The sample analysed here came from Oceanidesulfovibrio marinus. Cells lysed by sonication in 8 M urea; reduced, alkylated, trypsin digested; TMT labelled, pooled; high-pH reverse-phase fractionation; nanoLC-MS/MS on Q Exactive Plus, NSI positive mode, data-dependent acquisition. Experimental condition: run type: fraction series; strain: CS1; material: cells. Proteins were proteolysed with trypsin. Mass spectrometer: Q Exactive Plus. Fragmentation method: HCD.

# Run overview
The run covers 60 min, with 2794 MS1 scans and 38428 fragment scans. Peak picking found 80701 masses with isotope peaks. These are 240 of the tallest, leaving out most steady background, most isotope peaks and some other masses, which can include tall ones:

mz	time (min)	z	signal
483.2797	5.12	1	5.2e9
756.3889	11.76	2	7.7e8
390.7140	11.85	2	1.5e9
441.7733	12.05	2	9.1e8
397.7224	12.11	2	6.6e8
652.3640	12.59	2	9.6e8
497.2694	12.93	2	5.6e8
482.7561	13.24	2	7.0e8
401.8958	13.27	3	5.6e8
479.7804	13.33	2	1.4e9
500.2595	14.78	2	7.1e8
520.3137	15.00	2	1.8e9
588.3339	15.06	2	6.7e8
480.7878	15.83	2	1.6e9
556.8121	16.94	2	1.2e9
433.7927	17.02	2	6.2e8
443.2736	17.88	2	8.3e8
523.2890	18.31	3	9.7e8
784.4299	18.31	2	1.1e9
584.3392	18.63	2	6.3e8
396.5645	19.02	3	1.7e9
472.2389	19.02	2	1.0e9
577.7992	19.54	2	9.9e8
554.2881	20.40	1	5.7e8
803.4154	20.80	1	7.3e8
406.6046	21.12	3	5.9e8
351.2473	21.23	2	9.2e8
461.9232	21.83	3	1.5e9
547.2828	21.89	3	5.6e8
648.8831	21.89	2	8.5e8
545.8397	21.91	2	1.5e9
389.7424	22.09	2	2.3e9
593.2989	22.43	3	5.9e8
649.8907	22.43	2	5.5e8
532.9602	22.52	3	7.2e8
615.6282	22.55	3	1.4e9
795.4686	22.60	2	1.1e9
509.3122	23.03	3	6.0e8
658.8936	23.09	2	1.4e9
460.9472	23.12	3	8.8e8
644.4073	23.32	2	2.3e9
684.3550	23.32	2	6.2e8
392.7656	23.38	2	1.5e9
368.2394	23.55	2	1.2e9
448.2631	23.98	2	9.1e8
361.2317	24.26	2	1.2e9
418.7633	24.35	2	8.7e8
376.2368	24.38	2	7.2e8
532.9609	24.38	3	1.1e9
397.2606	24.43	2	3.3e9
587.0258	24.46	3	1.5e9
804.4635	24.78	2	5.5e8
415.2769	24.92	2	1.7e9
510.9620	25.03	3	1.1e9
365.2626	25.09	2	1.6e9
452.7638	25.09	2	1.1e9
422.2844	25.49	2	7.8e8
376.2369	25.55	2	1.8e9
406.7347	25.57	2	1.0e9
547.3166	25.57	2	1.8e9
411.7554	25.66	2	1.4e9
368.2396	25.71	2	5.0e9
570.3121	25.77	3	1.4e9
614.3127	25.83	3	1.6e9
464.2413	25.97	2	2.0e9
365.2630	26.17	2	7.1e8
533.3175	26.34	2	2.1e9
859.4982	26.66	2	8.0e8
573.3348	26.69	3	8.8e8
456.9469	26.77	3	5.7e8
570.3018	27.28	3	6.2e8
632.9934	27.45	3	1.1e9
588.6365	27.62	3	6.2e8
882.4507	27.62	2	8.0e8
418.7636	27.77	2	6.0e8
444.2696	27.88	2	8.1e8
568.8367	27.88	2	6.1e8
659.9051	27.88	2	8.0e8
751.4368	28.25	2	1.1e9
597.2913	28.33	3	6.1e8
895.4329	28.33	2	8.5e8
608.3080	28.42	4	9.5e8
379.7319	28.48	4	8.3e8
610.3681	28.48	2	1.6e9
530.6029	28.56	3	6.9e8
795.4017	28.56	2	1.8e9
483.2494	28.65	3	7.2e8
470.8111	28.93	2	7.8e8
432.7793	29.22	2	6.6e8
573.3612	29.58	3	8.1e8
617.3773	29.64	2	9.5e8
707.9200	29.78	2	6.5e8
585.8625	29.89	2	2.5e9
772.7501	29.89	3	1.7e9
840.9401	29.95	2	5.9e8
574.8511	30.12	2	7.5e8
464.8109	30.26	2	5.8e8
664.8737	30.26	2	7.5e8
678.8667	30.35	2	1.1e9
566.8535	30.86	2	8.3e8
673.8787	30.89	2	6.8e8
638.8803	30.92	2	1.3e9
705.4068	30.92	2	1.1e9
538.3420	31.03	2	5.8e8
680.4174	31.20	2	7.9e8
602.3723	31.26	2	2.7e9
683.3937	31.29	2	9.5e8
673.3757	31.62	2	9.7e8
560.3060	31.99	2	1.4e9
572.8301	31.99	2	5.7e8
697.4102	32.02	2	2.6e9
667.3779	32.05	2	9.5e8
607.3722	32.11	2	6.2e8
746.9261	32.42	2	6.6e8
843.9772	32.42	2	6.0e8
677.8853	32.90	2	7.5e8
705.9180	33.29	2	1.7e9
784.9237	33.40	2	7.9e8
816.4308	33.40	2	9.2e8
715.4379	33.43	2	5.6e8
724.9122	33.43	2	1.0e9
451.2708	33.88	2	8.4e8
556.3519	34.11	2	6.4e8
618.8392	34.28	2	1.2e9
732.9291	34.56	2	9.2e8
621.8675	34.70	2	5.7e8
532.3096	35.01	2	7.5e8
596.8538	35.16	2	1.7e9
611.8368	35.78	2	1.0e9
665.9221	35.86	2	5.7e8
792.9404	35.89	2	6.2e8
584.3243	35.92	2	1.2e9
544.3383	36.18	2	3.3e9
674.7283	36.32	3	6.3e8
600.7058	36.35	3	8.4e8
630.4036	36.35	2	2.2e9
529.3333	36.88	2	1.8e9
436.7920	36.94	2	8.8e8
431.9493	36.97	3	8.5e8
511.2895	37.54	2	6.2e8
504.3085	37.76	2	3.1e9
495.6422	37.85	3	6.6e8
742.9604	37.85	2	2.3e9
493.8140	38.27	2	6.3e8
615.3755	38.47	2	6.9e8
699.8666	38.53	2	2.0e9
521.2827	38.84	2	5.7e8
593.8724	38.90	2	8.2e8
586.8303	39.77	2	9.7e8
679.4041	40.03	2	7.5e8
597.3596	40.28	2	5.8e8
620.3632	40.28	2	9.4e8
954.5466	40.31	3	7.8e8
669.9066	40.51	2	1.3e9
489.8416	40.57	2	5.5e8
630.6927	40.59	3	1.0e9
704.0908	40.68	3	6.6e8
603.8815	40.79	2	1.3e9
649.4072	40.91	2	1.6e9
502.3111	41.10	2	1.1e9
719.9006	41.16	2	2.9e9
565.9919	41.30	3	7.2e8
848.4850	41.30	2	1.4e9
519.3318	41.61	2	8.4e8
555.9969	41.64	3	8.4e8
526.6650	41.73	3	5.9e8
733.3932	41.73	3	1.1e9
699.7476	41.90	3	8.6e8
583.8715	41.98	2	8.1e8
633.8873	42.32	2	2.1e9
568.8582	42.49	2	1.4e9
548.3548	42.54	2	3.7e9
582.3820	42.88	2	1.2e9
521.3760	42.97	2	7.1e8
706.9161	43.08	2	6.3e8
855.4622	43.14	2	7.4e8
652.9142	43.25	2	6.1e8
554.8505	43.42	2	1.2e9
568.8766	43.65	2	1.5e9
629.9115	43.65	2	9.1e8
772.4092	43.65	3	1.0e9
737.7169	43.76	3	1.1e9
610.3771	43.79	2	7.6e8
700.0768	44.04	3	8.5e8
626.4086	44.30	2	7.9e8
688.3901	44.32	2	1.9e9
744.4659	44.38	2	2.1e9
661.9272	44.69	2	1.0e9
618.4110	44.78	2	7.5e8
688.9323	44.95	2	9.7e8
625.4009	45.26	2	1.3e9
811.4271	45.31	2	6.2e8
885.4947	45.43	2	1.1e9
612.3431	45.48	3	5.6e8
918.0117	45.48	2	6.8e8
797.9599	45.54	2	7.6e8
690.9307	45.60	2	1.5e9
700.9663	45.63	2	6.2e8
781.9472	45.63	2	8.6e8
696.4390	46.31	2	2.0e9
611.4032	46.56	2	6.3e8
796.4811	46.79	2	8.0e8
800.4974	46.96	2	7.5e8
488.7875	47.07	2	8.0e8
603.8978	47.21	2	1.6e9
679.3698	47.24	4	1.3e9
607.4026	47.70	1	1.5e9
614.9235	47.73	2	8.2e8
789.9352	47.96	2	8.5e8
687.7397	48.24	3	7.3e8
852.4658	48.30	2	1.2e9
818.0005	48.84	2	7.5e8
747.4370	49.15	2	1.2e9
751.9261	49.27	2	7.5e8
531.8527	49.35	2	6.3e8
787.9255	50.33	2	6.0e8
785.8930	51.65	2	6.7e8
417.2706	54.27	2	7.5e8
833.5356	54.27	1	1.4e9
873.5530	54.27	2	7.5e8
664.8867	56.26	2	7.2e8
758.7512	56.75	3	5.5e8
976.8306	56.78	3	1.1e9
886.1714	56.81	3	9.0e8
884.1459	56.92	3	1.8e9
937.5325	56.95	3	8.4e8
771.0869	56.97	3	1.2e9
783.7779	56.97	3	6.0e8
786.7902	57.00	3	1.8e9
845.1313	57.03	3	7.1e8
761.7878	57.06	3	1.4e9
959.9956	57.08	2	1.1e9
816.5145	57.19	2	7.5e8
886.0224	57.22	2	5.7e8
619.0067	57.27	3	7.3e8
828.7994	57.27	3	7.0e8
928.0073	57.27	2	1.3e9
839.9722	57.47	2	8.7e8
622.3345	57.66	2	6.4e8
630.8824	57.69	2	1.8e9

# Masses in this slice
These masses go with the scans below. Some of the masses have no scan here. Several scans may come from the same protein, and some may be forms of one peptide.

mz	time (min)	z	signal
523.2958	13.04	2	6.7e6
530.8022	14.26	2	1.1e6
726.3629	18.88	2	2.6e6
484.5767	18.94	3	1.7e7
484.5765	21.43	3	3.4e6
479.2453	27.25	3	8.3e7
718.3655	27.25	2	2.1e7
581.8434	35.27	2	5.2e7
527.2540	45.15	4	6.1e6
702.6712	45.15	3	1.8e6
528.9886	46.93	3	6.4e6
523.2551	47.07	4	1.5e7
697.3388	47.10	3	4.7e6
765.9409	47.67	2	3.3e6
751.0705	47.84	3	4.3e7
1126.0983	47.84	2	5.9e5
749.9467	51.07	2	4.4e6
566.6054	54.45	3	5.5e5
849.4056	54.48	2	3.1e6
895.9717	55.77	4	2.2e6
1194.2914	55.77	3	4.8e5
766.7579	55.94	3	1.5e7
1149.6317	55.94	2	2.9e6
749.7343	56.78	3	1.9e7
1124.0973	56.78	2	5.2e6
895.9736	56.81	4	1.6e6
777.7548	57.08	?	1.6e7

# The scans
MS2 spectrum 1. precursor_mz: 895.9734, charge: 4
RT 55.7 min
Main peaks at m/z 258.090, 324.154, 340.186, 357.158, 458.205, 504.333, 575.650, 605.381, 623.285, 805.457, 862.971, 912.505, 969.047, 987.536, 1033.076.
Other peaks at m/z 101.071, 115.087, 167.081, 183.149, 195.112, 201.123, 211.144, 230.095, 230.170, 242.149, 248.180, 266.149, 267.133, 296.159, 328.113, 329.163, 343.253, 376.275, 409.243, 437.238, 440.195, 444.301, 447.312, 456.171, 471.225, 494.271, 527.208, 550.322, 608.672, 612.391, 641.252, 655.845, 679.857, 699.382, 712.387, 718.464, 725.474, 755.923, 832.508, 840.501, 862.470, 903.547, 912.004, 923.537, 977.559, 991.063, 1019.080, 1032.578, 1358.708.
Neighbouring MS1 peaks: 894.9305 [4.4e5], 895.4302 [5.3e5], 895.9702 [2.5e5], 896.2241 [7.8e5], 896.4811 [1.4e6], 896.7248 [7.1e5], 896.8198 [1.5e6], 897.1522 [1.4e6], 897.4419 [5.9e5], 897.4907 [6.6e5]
First choice: [+229.1629]-LPTALDM[+15.9949]PPEIISEPIEMPDDQANITGAK[+229.1629] - high
Marked peaks:
101.07	Imm-Q
230.17	intact tag
324.15	internal-PPE
328.11	internal-PDD
340.19	internal-PEI
343.25	b1
376.28	y1
437.24	internal-PPEI
447.31	y2
456.17	internal-PDDQ
471.23	internal-PIEM
504.33	y3
527.21	internal-PDDQA
550.32	internal-PPEII
605.38	y4
612.39	b4
641.25	internal-PDDQAN
679.86	y11(2+)
718.46	y5
725.47	b5
832.51	y6
840.50	b6
903.55	y7
923.54	b7-CH4SO
987.54	b7
1358.71	y11

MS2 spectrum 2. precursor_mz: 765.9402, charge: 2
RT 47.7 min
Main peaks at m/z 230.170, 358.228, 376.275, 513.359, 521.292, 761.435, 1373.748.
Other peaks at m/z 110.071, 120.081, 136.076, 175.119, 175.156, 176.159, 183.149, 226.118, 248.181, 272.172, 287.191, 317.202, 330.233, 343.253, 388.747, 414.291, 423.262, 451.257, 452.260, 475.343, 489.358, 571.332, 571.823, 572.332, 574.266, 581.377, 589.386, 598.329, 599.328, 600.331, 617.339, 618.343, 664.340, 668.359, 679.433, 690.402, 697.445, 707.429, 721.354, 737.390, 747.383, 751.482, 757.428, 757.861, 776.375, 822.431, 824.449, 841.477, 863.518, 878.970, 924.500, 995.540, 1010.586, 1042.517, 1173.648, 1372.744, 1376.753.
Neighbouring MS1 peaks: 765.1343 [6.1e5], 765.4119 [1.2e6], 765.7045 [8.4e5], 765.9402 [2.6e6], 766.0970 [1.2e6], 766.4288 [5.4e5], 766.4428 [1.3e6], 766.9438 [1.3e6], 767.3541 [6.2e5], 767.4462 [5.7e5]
First choice: [+229.1629]-QYFGVW[+31.9898]LK[+229.1629] - high
Marked peaks:
120.08	Imm-F
136.08	Imm-Y
230.17	intact tag
330.23	a1
358.23	b1
376.28	y1
489.36	y2
521.29	b2
668.36	b3
690.40	y3-NH3
707.43	y3
757.43	prec-NH3(2+)
824.45	b5
863.52	y5
1010.59	y6
1042.52	b6
1173.65	y7

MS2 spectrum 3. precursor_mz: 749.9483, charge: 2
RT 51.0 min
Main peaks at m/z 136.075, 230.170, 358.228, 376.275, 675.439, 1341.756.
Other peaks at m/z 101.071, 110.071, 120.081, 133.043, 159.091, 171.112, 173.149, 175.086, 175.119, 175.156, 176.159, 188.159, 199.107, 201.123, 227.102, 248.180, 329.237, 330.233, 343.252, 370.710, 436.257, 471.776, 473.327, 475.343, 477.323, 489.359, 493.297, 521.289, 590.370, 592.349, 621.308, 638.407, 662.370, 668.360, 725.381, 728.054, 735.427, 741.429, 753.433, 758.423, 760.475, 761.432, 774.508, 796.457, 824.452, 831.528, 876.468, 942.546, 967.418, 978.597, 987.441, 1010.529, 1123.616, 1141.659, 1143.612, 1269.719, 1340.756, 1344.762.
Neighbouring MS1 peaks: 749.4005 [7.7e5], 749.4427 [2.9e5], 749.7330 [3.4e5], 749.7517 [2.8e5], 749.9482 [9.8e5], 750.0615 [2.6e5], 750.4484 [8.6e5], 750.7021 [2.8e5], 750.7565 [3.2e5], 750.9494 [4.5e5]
Relative to scan 2, this peptide measures about 31.98 Da lighter. Recurring here: that scan's b1, b2, b3, b5, y1 and y2. Shifted by that mass: that scan's b6 to 1010.53, y3 to 675.44, y5 to 831.53, y6 to 978.60, y7 to 1141.66.
First choice: [+229.1629]-QYFGVWLK[+229.1629] - very high
Marked peaks:
101.07	Imm-Q
120.08	Imm-F
136.08	Imm-Y
159.09	Imm-W
230.17	intact tag
330.23	a1
358.23	b1
376.28	y1
489.36	y2
493.30	a2
521.29	b2
668.36	b3
675.44	y3
725.38	b4
741.43	prec-NH3(2+)
774.51	y4
796.46	a5
824.45	b5
831.53	y5
978.60	y6
1010.53	b6
1123.62	b7
1141.66	y7

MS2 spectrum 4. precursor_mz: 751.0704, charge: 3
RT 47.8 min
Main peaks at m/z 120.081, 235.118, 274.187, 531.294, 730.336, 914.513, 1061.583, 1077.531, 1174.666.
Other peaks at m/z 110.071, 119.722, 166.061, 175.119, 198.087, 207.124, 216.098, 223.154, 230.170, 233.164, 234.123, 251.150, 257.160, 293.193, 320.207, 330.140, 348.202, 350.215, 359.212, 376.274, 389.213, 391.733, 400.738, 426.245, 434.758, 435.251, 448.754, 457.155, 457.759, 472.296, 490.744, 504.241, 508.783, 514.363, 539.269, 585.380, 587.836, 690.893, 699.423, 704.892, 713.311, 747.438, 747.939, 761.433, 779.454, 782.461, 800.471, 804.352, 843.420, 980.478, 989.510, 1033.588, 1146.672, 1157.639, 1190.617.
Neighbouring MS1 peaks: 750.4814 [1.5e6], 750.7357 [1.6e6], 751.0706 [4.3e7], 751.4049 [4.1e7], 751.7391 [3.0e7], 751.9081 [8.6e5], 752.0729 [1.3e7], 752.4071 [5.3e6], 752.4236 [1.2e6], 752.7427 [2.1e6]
First choice: [+229.1629]-ELINTNFIPHIPEDDVR - very high
Marked peaks:
110.07	Imm-H
120.08	Imm-F
175.12	y1
198.09	internal-NT-H2O
207.12	internal-PH-CO
216.10	internal-NT
223.15	internal-HI-CO
230.17	intact tag
235.12	internal-PH
251.15	internal-HI
257.16	y2-NH3
274.19	y2
330.14	internal-NTN
348.20	internal-IPH
359.21	b1
389.21	y3
457.16	internal-PEDD
472.30	b2
490.74	y8(2+)
504.24	y4
539.27	y9(2+)
585.38	b3
699.42	b4
704.89	b10(2+)
713.31	y6-NH3
730.34	y6
761.43	b11(2+)
782.46	b5-H2O
800.47	b5
843.42	y7
914.51	b6
980.48	y8
989.51	b15(2+)
1033.59	a7
1061.58	b7
1077.53	y9
1146.67	a8
1157.64	b8-NH3
1174.67	b8
1190.62	y10

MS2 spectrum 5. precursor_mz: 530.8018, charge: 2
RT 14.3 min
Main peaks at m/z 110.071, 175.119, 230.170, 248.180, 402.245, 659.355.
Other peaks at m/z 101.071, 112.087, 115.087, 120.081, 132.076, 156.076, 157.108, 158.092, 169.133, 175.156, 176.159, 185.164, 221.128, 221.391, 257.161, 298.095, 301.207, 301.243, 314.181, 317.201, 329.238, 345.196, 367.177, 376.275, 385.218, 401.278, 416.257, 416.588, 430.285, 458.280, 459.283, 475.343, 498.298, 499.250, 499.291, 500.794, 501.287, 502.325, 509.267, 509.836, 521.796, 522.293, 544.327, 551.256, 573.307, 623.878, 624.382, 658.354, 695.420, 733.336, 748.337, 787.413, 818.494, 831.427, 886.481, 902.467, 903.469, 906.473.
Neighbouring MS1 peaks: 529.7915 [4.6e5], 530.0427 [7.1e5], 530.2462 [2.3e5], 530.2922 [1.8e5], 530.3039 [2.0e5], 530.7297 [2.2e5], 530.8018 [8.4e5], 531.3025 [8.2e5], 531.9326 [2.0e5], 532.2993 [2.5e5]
First choice: [+229.1629]-SINDAGVR - very high
Marked peaks:
112.09	Imm-R-NH3
157.11	y1-H2O
158.09	y1-NH3
175.12	y1
230.17	intact tag
257.16	y2-NH3
314.18	y3-NH3
317.20	b1
385.22	y4-NH3
402.25	y4
430.29	b2
521.80	prec-H2O(2+)
544.33	b3
659.36	b4
787.41	b6
886.48	b7

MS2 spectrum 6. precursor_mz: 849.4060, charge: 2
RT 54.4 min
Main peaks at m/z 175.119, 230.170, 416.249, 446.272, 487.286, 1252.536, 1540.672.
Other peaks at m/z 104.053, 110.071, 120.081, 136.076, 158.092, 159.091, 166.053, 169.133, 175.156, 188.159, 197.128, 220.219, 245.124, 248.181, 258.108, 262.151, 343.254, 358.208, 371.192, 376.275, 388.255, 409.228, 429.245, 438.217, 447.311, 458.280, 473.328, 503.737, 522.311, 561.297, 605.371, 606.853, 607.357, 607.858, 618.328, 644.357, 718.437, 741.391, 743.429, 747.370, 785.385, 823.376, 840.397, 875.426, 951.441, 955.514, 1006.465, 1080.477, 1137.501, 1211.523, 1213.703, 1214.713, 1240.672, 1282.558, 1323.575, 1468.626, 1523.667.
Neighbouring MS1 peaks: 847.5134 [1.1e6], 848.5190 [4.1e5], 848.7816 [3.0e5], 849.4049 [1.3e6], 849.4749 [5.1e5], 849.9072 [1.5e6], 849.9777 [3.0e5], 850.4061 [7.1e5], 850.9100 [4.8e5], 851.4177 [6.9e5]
First choice: [+229.1629]-WAMEQMMDALSR - very high
Marked peaks:
104.05	Imm-M
158.09	y1-NH3
159.09	Imm-W
175.12	y1
230.17	intact tag
245.12	y2-NH3
258.11	internal-EQ
262.15	y2
358.21	y3-NH3
388.26	a1
416.25	b1
429.25	y4-NH3
446.27	y4
487.29	b2
561.30	y5
618.33	b3
747.37	b4
823.38	y7
840.40	prec-H2O(2+)
875.43	b5
951.44	y8
1006.47	b6
1080.48	y9
1137.50	b7
1211.52	y10
1252.54	b8
1282.56	y11
1323.58	b9

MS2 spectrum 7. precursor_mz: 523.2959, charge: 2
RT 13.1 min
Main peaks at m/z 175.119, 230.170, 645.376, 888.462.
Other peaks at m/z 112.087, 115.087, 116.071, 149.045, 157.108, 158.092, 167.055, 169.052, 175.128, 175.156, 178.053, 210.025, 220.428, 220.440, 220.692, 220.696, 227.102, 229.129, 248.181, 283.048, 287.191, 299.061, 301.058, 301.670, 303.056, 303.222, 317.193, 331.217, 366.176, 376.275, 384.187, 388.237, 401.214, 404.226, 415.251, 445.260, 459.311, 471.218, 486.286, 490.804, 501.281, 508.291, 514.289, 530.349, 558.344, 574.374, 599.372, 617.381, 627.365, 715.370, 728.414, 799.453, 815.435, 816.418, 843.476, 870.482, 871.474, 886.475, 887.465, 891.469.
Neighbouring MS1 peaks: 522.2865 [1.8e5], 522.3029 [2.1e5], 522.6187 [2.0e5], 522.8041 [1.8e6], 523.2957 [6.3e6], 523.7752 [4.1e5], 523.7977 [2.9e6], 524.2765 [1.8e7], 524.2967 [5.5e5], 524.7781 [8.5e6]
First choice: [+229.1629]-TGGLSPER - very high
Marked peaks:
112.09	Imm-R-NH3
157.11	y1-H2O
158.09	y1-NH3
175.12	y1
227.10	internal-PE
230.17	intact tag
303.22	a1
331.22	b1
384.19	y3-NH3
388.24	b2
401.21	y3
445.26	b3
471.22	y4-NH3
514.29	prec-H2O(2+)
530.35	a4
558.34	b4
617.38	a5
627.37	b5-H2O
645.38	b5
715.37	y7
843.48	a7
871.47	b7

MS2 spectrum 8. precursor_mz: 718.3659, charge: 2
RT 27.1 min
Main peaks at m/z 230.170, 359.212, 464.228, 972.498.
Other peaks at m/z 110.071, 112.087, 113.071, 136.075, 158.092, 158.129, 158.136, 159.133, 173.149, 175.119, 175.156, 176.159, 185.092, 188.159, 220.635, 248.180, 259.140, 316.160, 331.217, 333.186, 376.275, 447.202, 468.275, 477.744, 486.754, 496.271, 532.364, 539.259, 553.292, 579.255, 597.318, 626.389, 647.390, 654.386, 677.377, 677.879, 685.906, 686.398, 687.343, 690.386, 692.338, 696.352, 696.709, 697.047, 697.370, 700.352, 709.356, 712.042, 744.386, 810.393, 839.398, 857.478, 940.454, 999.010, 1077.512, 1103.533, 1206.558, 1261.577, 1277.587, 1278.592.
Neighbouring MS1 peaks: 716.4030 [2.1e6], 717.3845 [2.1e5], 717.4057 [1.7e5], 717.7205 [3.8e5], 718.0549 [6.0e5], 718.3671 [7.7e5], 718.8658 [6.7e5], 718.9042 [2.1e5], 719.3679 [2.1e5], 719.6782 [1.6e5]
First choice: [+229.1629]-EHTFLDMGTR - very high
Marked peaks:
110.07	Imm-H
112.09	Imm-R-NH3
158.09	y1-NH3
175.12	y1
230.17	intact tag
259.14	y2-NH3
316.16	y3-NH3
331.22	a1
333.19	y3
359.21	b1
447.20	y4-NH3
464.23	y4
468.28	a2
477.74	b6-H2O(2+)
486.75	b6(2+)
496.27	b2
539.26	y9(2+)
579.26	y5
597.32	b3
692.34	y6
709.36	prec-H2O(2+)
744.39	b4
857.48	b5
940.45	y8
972.50	b6
1077.51	y9
1103.53	b7

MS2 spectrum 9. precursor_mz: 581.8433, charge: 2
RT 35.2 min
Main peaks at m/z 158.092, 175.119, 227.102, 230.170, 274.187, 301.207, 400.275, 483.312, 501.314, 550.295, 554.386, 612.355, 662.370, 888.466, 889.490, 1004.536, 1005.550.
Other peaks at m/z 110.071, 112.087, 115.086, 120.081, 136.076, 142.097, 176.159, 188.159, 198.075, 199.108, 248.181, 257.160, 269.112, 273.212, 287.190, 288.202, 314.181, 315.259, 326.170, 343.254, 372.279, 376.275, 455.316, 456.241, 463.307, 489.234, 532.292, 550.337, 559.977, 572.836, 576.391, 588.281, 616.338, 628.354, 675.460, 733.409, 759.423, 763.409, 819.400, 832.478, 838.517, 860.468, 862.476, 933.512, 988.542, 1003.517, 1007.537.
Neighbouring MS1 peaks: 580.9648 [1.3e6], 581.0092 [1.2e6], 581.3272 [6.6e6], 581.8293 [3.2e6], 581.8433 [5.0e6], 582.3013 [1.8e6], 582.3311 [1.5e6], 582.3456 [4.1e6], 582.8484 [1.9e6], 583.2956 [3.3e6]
First choice: [+229.1629]-AVFDAVGVR - very high
Marked peaks:
112.09	Imm-R-NH3
120.08	Imm-F
158.09	y1-NH3
175.12	y1
230.17	intact tag
257.16	y2-NH3
273.21	a1
274.19	y2
301.21	b1
314.18	y3-NH3
372.28	a2
400.28	b2
501.31	y5
572.84	prec-H2O(2+)
616.34	y6
662.37	b4
733.41	b5
763.41	y7
832.48	b6
862.48	y8
889.49	b7

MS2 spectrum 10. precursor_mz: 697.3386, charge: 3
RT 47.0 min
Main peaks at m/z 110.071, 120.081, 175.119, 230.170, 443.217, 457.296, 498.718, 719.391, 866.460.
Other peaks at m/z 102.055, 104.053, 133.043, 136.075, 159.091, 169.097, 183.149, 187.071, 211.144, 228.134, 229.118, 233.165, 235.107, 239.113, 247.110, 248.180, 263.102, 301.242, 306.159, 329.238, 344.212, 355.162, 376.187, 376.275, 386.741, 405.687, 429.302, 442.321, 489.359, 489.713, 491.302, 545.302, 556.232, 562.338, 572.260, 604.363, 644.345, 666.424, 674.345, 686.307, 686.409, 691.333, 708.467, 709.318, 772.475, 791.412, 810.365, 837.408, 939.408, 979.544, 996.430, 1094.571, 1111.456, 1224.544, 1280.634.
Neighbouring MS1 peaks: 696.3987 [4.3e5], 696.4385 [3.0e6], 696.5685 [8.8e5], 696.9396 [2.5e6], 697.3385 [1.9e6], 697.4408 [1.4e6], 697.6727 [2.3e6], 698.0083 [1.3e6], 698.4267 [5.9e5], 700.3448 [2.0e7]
First choice: [+229.1629]-NIFDFLDGETHEHMR - very high
Marked peaks:
102.06	Imm-E
104.05	Imm-M
110.07	Imm-H
120.08	Imm-F
175.12	y1
187.07	internal-GE
229.12	internal-LD
230.17	intact tag
235.11	internal-FD-CO
239.11	internal-TH
263.10	internal-FD
306.16	y2
344.21	b1
355.16	y5(2+)
376.19	internal-IFD
405.69	y6(2+)
429.30	a2
443.22	y3
457.30	b2
489.71	y8-H2O(2+)
498.72	y8(2+)
556.23	y9(2+)
572.26	y4
604.36	b3
686.31	y11(2+)
691.33	prec-H2O(3+)
709.32	y5
719.39	b4
810.37	y6
866.46	b5
939.41	y7
979.54	b6
996.43	y8
1094.57	b7
1111.46	y9
1224.54	y10
1280.63	b9

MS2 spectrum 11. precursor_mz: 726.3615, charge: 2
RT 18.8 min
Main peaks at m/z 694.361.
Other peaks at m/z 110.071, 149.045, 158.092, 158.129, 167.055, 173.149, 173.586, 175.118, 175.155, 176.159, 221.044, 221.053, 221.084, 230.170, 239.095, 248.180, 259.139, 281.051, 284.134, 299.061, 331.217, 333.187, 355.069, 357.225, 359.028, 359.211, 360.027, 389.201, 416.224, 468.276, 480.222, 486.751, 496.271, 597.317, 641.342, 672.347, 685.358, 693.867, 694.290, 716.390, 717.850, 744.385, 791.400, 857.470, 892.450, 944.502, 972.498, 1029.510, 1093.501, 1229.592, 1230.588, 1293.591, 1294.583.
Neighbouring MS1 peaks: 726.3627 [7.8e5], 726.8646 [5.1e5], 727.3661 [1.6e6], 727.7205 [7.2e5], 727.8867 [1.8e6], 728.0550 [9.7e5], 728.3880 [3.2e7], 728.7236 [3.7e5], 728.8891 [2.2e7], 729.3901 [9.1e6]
Compared with scan 8, this peptide measures about 15.99 Da heavier. Shared peaks include that scan's b2, b3, b4, b5, b6, b6(2+), y1 and y3. Shifted by that mass: that scan's y4 to 480.22, y9 to 1093.50.
First choice: [+229.1629]-EHTFLDM[+15.9949]GTR - very high
Marked peaks:
110.07	Imm-H
158.09	y1-NH3
175.12	y1
230.17	intact tag
259.14	y2-NH3
331.22	a1
333.19	y3
359.21	b1
416.22	y4-CH4SO
468.28	a2
480.22	y4
486.75	b6(2+)
496.27	b2
597.32	b3
694.36	prec-CH4SO(2+)
716.39	a4
717.85	prec-NH3(2+)
744.39	b4
791.40	y7-CH4SO
857.47	b5
892.45	y8-CH4SO
944.50	a6
972.50	b6
1029.51	y9-CH4SO
1093.50	y9

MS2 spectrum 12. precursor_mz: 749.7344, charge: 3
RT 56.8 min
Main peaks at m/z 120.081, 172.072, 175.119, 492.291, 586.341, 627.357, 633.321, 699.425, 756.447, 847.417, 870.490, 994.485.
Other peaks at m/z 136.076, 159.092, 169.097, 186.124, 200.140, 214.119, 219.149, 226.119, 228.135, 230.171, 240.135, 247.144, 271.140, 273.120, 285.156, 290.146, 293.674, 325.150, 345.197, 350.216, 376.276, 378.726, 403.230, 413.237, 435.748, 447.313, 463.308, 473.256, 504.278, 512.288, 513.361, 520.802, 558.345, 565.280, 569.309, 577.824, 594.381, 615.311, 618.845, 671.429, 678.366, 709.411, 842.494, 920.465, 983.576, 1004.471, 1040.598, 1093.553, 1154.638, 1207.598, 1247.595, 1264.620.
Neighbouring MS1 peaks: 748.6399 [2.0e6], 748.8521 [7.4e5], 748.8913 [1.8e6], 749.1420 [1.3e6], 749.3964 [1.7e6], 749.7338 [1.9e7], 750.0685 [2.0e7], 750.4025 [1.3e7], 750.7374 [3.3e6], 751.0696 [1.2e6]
First choice: [+229.1629]-DQLLGNLGNVFVDETLDR - very high
Marked peaks:
120.08	Imm-F
172.07	internal-GN
175.12	y1
186.12	internal-NV-CO
200.14	internal-NL-CO
214.12	internal-NV
219.15	internal-VF-CO
228.14	internal-NL
230.17	intact tag
247.14	internal-VF
271.14	internal-GNV
273.12	y2-NH3
285.16	internal-LGN
290.15	y2
345.20	b1
403.23	y3
473.26	b2
504.28	y4
558.35	a3
569.31	b3-NH3
586.34	b3
615.31	y5-H2O
633.32	y5
671.43	a4
699.43	b4
756.45	b5
842.49	a6
847.42	y7
870.49	b6
983.58	b7
994.49	y8
1040.60	b8
1093.55	y9
1154.64	b9
1207.60	y10
1247.60	y11-NH3
1264.62	y11

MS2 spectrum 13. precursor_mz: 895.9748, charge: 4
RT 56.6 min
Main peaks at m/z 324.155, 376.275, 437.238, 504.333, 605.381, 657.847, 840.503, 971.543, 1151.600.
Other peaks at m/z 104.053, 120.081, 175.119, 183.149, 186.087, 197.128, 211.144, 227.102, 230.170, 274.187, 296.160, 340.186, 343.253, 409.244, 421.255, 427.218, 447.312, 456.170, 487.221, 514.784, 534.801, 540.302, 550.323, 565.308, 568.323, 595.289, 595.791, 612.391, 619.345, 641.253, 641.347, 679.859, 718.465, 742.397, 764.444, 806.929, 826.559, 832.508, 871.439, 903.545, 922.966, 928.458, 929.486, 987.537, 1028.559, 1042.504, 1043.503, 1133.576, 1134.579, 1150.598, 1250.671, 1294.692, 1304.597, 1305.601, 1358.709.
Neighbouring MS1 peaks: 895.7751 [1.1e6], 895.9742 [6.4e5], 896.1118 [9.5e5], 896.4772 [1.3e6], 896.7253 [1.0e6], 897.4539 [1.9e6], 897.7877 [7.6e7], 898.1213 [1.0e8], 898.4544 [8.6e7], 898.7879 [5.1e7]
The same precursor as scan 1. A modification may sit on another residue here, which would move the fragments between the two sites. Recurring here: that scan's y2, y3, y4, y5, y6, y7, y11 and y11(2+).
First choice: [+229.1629]-LPTALDMPPEIISEPIEM[+15.9949]PDDQANITGAK[+229.1629] - high
Marked peaks:
104.05	Imm-M
183.15	internal-PI-CO
186.09	internal-AN
211.14	internal-PI
227.10	internal-PE
230.17	intact tag
324.16	internal-PPE
340.19	internal-PEI
343.25	b1
376.28	y1
427.22	internal-ISEP
437.24	internal-PPEI
447.31	y2
456.17	internal-PDDQ
487.22	internal-PIEM[+15.9949]
504.33	y3
550.32	internal-PPEII
565.31	y9-NH3(2+)
605.38	y4
612.39	b4
641.25	internal-PDDQAN
679.86	y11(2+)
718.47	y5
832.51	y6
840.50	b6
903.55	y7
922.97	y15(2+)
971.54	b7
1294.69	b10
1358.71	y11
Further peaks fit a co-eluting peptide: [+229.1629]-FYTTEGNFDMVGNNTPVFFVR (3+), giving y1 175.12, y2 274.19, y3 421.26, b2 540.30, y4 568.32, b3 641.35, b4 742.40, y6 764.44, b5 871.44, b6 928.46, b7 1042.50, y10 1150.60, b9 1304.60

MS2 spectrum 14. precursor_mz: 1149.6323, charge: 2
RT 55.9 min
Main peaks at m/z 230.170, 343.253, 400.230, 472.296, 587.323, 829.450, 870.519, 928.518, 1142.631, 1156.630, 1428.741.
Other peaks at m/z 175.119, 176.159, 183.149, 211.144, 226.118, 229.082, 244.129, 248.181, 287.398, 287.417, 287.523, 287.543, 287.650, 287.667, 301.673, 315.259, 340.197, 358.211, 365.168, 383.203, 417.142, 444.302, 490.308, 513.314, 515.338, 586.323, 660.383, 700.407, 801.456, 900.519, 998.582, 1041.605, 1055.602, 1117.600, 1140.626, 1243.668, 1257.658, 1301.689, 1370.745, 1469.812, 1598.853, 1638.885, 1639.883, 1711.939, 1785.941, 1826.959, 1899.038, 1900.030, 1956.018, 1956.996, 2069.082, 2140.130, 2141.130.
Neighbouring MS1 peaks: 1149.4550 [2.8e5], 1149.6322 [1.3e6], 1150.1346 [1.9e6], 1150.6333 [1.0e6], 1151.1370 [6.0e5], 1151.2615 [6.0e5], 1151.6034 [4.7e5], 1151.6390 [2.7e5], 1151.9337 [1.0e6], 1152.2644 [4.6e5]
First choice: [+229.1629]-IEDLEVLDSGQPLFIPQR - very high
Marked peaks:
175.12	y1
183.15	internal-PL-CO
211.14	internal-PL
226.12	internal-QP
230.17	intact tag
315.26	a1
343.25	b1
358.21	internal-PLF
383.20	y3-NH3
400.23	y3
444.30	a2
472.30	b2
513.31	y4
587.32	b3
660.38	y5
700.41	b4
801.46	a5
829.45	b5
870.52	y7
900.52	a6
928.52	b6
998.58	y8
1041.61	b7
1055.60	y9
1140.63	prec-H2O(2+)
1142.63	y10
1156.63	b8
1243.67	b9
1257.66	y11
1370.75	y12
1428.74	b11
1469.81	y13
1598.85	y14
1638.89	b13
1639.88	b13+i
1711.94	y15
1785.94	b14
1826.96	y16
1899.04	b15
1900.03	b15+i
1956.02	y17

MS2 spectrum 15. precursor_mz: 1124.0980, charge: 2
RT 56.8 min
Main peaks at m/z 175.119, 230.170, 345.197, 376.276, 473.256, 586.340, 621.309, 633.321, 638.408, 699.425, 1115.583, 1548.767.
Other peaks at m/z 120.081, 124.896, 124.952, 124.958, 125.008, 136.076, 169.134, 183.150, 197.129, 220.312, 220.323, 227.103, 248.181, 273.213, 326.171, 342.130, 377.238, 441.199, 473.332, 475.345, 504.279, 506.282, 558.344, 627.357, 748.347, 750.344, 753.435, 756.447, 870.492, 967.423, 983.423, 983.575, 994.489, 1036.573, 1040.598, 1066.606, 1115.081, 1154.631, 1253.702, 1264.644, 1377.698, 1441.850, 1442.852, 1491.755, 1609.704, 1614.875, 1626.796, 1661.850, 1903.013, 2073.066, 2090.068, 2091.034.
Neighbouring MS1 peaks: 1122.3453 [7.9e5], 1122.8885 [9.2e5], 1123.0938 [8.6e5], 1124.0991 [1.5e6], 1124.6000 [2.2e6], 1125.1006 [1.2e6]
Same neutral mass as scan 12, at another charge and at about the same time. The peaks in common include that scan's b6, b7, b8, b9, y1, y4, y5 and y8.
First choice: [+229.1629]-DQLLGNLGNVFVDETLDR - very high
Marked peaks:
120.08	Imm-F
175.12	y1
230.17	intact tag
345.20	b1
473.26	b2
504.28	y4
558.34	a3
586.34	b3
633.32	y5
699.43	b4
748.35	y6
756.45	b5
870.49	b6
983.58	b7
994.49	y8
1040.60	b8
1115.08	prec-H2O(2+)
1115.58	prec-NH3(2+)
1154.63	b9
1253.70	b10
1377.70	y12
1491.76	y13
1548.77	y14
1614.88	b13
1661.85	y15
1903.01	y17
2073.07	b17

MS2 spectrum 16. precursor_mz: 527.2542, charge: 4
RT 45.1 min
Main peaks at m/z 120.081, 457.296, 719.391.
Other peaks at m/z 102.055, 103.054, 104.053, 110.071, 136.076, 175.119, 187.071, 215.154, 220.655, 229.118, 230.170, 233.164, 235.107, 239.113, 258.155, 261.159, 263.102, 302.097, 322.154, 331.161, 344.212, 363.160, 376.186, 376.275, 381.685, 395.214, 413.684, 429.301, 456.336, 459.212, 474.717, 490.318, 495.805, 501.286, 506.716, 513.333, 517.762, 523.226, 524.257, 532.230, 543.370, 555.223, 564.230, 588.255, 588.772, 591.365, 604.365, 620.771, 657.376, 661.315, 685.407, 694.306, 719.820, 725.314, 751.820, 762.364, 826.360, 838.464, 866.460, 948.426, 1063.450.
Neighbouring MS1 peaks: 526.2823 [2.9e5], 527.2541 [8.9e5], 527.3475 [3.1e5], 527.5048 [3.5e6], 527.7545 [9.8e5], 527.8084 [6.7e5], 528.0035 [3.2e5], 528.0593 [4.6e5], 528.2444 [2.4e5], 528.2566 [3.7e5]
Compared with scan 10, the neutral mass is about 15.99 Da heavier. Recurring here: scan 10's b1, b2, b3, b4, b5 and y1. Shifted by that mass, divided by the ion's charge: that scan's y2 to 322.15, y3 to 459.21, y4 to 588.26, y5 to 725.31, y5(2+) to 363.16.
First choice: [+229.1629]-NIFDFLDGETHEHM[+15.9949]R - very high
Marked peaks:
102.06	Imm-E
104.05	Imm-M
110.07	Imm-H
120.08	Imm-F
175.12	y1
187.07	internal-GE
229.12	internal-LD
230.17	intact tag
233.16	internal-IF-CO
235.11	internal-FD-CO
239.11	internal-TH
258.16	y2-CH4SO
261.16	internal-IF
263.10	internal-FD
302.10	internal-DGE
322.15	y2
331.16	y5-CH4SO(2+)
344.21	b1
363.16	y5(2+)
376.19	internal-IFD
381.69	y6-CH4SO(2+)
395.21	y3-CH4SO
413.68	y6(2+)
429.30	a2
457.30	b2
459.21	y3
474.72	y8-CH4SO(2+)
506.72	y8(2+)
524.26	y4-CH4SO
532.23	y9-CH4SO(2+)
555.22	y9-H2O(2+)
564.23	y9(2+)
588.26	y4
588.77	y10-CH4SO(2+)
604.37	b3
620.77	y10(2+)
661.32	y5-CH4SO
694.31	y11(2+)
719.39	b4
719.82	y12-CH4SO(2+)
725.31	y5
751.82	y12(2+)
762.36	y6-CH4SO
826.36	y6
838.46	a5
866.46	b5
948.43	y8-CH4SO
1063.45	y9-CH4SO

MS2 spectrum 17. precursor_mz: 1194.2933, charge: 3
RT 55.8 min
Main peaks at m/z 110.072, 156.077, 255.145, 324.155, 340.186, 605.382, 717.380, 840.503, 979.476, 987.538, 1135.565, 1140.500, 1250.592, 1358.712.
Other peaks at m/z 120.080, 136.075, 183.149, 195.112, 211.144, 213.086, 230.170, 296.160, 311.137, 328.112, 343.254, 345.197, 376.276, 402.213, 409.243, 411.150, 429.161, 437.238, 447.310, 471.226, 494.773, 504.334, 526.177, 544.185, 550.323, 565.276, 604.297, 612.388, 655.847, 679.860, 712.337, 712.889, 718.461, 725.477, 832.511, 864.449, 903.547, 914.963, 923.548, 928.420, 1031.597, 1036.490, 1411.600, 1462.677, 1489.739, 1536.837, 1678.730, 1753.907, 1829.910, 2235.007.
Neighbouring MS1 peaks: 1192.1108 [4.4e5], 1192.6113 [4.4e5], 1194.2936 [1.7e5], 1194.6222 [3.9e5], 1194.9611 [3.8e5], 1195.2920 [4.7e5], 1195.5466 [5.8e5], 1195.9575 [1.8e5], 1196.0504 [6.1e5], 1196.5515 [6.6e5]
Same neutral mass as scan 1, at another charge and at about the same time. Shared peaks include that scan's y2, y3, y4, y5, y6, y7, y11 and y11(2+).
First choice: [+229.1629]-LPTALDM[+15.9949]PPEIISEPIEMPDDQANITGAK[+229.1629] - very high
Marked peaks:
230.17	intact tag
324.16	internal-PPE
328.11	internal-PDD
340.19	internal-PEI
343.25	b1
376.28	y1
437.24	internal-PPEI
447.31	y2
471.23	internal-PIEM
504.33	y3
550.32	internal-PPEII
605.38	y4
612.39	b4
679.86	y11(2+)
718.46	y5
725.48	b5
832.51	y6
840.50	b6
903.55	y7
914.96	y15(2+)
979.48	y16(2+)
987.54	b7
1031.60	y8
1358.71	y11
1489.74	y12
1536.84	b12

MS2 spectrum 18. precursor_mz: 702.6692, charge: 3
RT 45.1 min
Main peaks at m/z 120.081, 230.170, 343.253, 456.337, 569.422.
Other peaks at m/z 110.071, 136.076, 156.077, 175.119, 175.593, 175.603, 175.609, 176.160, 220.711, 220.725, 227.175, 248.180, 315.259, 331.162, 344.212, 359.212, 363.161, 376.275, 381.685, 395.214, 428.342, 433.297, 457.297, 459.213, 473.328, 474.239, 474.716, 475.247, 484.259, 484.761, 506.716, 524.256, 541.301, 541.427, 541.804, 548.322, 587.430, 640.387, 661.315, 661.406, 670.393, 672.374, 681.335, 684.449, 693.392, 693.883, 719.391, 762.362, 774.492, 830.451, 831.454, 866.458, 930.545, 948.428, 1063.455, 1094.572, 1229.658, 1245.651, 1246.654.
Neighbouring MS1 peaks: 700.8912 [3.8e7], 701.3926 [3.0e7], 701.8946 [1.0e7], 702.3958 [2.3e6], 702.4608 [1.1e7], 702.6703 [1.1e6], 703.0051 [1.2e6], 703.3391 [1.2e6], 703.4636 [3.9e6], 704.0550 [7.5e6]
Same neutral mass as scan 16, at another charge and at about the same time. The peaks in common include scan 16's b1, b2, b4, b5, y1, y3, y5(2+) and y8(2+).
First choice: [+229.1629]-NIFDFLDGETHEHM[+15.9949]R - very high
Marked peaks:
110.07	Imm-H
120.08	Imm-F
175.12	y1
230.17	intact tag
331.16	y5-CH4SO(2+)
344.21	b1
363.16	y5(2+)
395.21	y3-CH4SO
457.30	b2
459.21	y3
474.72	y8-CH4SO(2+)
506.72	y8(2+)
524.26	y4-CH4SO
661.32	y5-CH4SO
681.34	prec-CH4SO(3+)
719.39	b4
762.36	y6-CH4SO
866.46	b5
948.43	y8-CH4SO
1063.46	y9-CH4SO
1094.57	b7

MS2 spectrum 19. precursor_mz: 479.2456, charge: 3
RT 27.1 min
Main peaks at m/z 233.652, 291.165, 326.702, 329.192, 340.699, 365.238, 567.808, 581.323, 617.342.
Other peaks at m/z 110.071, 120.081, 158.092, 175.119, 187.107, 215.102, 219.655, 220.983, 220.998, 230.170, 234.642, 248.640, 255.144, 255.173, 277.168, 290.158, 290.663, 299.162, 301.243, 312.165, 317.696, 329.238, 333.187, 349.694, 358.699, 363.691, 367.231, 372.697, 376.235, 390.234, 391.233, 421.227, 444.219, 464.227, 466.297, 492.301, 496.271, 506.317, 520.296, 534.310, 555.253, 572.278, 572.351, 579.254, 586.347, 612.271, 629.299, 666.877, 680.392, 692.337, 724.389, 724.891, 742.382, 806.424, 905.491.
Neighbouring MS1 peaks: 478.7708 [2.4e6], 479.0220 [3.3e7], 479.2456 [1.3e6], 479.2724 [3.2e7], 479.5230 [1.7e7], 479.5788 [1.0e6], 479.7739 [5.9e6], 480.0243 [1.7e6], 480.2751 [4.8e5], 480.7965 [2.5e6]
Same neutral mass as scan 8, in a different charge state and at about the same time. Shared peaks include scan 8's b2, y1, y3, y4, y5 and y6.
First choice: [+229.1629]-EHTFLDMGTR - high
Marked peaks:
110.07	Imm-H
120.08	Imm-F
158.09	y1-NH3
175.12	y1
230.17	intact tag
248.64	b2(2+)
290.16	b3-H2O(2+)
299.16	b3(2+)
333.19	y3
363.69	b4-H2O(2+)
372.70	b4(2+)
464.23	y4
496.27	b2
579.25	y5
692.34	y6

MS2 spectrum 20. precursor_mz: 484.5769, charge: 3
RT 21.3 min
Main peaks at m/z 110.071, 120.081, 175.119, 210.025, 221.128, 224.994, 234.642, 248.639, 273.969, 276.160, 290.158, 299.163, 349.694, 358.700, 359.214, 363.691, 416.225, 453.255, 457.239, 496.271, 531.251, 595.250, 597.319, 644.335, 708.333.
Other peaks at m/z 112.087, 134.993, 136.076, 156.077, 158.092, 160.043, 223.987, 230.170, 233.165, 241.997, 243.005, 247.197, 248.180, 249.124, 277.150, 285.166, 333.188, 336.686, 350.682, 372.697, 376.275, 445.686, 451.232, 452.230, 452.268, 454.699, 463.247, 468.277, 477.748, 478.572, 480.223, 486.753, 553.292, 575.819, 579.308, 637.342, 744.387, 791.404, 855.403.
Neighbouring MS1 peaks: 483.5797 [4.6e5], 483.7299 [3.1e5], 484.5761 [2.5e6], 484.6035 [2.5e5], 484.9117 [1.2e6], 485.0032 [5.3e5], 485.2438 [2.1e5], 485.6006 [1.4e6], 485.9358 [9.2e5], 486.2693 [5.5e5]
The same neutral mass as scan 11, in a different charge state, but 3 min later. Recurring here: that scan's b1, b2, b3, b4, b6(2+), y1, y3 and y4.
First choice: [+229.1629]-EHTFLDM[+15.9949]GTR - very high
Marked peaks:
110.07	Imm-H
112.09	Imm-R-NH3
120.08	Imm-F
158.09	y1-NH3
175.12	y1
221.13	internal-TF-CO
230.17	intact tag
248.64	b2(2+)
249.12	internal-TF
290.16	b3-H2O(2+)
299.16	b3(2+)
333.19	y3
359.21	b1
363.69	b4-H2O(2+)
372.70	b4(2+)
416.23	y4-CH4SO
463.25	prec-CH4SO(3+)
468.28	a2
477.75	b6-H2O(2+)
478.57	prec-H2O(3+)
480.22	y4
486.75	b6(2+)
496.27	b2
531.25	y5-CH4SO
579.31	b3-H2O
595.25	y5
597.32	b3
644.34	y6-CH4SO
708.33	y6
744.39	b4
791.40	y7-CH4SO
855.40	y7

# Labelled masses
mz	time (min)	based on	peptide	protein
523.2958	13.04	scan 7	[+229.1629]-TGGLSPER	histidine kinase (A0A6P1ZL03)
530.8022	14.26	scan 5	[+229.1629]-SINDAGVR	histidine kinase (A0A6P1ZL03)
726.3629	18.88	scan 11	[+229.1629]-EHTFLDM[+15.9949]GTR	Xanthine dehydrogenase family protein molybdopterin-binding subunit (A0A6P1ZHZ8)
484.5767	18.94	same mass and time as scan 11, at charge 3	[+229.1629]-EHTFLDM[+15.9949]GTR	Xanthine dehydrogenase family protein molybdopterin-binding subunit (A0A6P1ZHZ8)
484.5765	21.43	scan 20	[+229.1629]-EHTFLDM[+15.9949]GTR	Xanthine dehydrogenase family protein molybdopterin-binding subunit (A0A6P1ZHZ8)
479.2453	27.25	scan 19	[+229.1629]-EHTFLDMGTR	Xanthine dehydrogenase family protein molybdopterin-binding subunit (A0A6P1ZHZ8)
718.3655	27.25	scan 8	[+229.1629]-EHTFLDMGTR	Xanthine dehydrogenase family protein molybdopterin-binding subunit (A0A6P1ZHZ8)
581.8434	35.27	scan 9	[+229.1629]-AVFDAVGVR	Xanthine dehydrogenase family protein molybdopterin-binding subunit (A0A6P1ZHZ8)
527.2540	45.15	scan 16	[+229.1629]-NIFDFLDGETHEHM[+15.9949]R	histidine kinase (A0A6P1ZL03)
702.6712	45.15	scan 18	[+229.1629]-NIFDFLDGETHEHM[+15.9949]R	histidine kinase (A0A6P1ZL03)
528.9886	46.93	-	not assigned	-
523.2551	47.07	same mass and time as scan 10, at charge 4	[+229.1629]-NIFDFLDGETHEHMR	histidine kinase (A0A6P1ZL03)
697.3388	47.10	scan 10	[+229.1629]-NIFDFLDGETHEHMR	histidine kinase (A0A6P1ZL03)
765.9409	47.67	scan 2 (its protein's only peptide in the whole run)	[+229.1629]-QYFGVW[+31.9898]LK[+229.1629]	Uncharacterized protein (A0ABX6NKV3) (rests on one peptide)
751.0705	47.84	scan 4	[+229.1629]-ELINTNFIPHIPEDDVR	histidine kinase (A0A6P1ZL03)
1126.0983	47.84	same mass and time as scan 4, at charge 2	[+229.1629]-ELINTNFIPHIPEDDVR	histidine kinase (A0A6P1ZL03)
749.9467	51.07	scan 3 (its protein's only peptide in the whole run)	[+229.1629]-QYFGVWLK[+229.1629]	Uncharacterized protein (A0ABX6NKV3) (rests on one peptide)
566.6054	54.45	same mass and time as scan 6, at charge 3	[+229.1629]-WAMEQMMDALSR	Xanthine dehydrogenase family protein molybdopterin-binding subunit (A0A6P1ZHZ8)
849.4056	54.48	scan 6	[+229.1629]-WAMEQMMDALSR	Xanthine dehydrogenase family protein molybdopterin-binding subunit (A0A6P1ZHZ8)
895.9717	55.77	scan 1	[+229.1629]-LPTALDM[+15.9949]PPEIISEPIEMPDDQANITGAK[+229.1629]	Xanthine dehydrogenase family protein molybdopterin-binding subunit (A0A6P1ZHZ8)
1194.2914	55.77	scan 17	[+229.1629]-LPTALDM[+15.9949]PPEIISEPIEMPDDQANITGAK[+229.1629]	Xanthine dehydrogenase family protein molybdopterin-binding subunit (A0A6P1ZHZ8)
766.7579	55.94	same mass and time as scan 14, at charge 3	[+229.1629]-IEDLEVLDSGQPLFIPQR	histidine kinase (A0A6P1ZL03)
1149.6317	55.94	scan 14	[+229.1629]-IEDLEVLDSGQPLFIPQR	histidine kinase (A0A6P1ZL03)
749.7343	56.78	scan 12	[+229.1629]-DQLLGNLGNVFVDETLDR	histidine kinase (A0A6P1ZL03)
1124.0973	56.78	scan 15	[+229.1629]-DQLLGNLGNVFVDETLDR	histidine kinase (A0A6P1ZL03)
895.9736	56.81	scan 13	[+229.1629]-LPTALDMPPEIISEPIEM[+15.9949]PDDQANITGAK[+229.1629]	Xanthine dehydrogenase family protein molybdopterin-binding subunit (A0A6P1ZHZ8)
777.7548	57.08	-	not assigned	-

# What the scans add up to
- Scans 1, 6, 8, 9, 11, 13, 17, 19 and 20: 4 peptides of Xanthine dehydrogenase family protein molybdopterin-binding subunit (DQK91_14275, A0A6P1ZHZ8). These scans cover residues 296-305, 384-395, 700-728 and 745-753 of its 772 residues.
- Scans 4, 5, 7, 10, 12, 14, 15, 16 and 18: 6 peptides of histidine kinase (DQK91_00690, A0A6P1ZL03). These scans cover residues 78-85, 98-112, 214-230, 236-243, 374-391 and 521-538 of its 970 residues.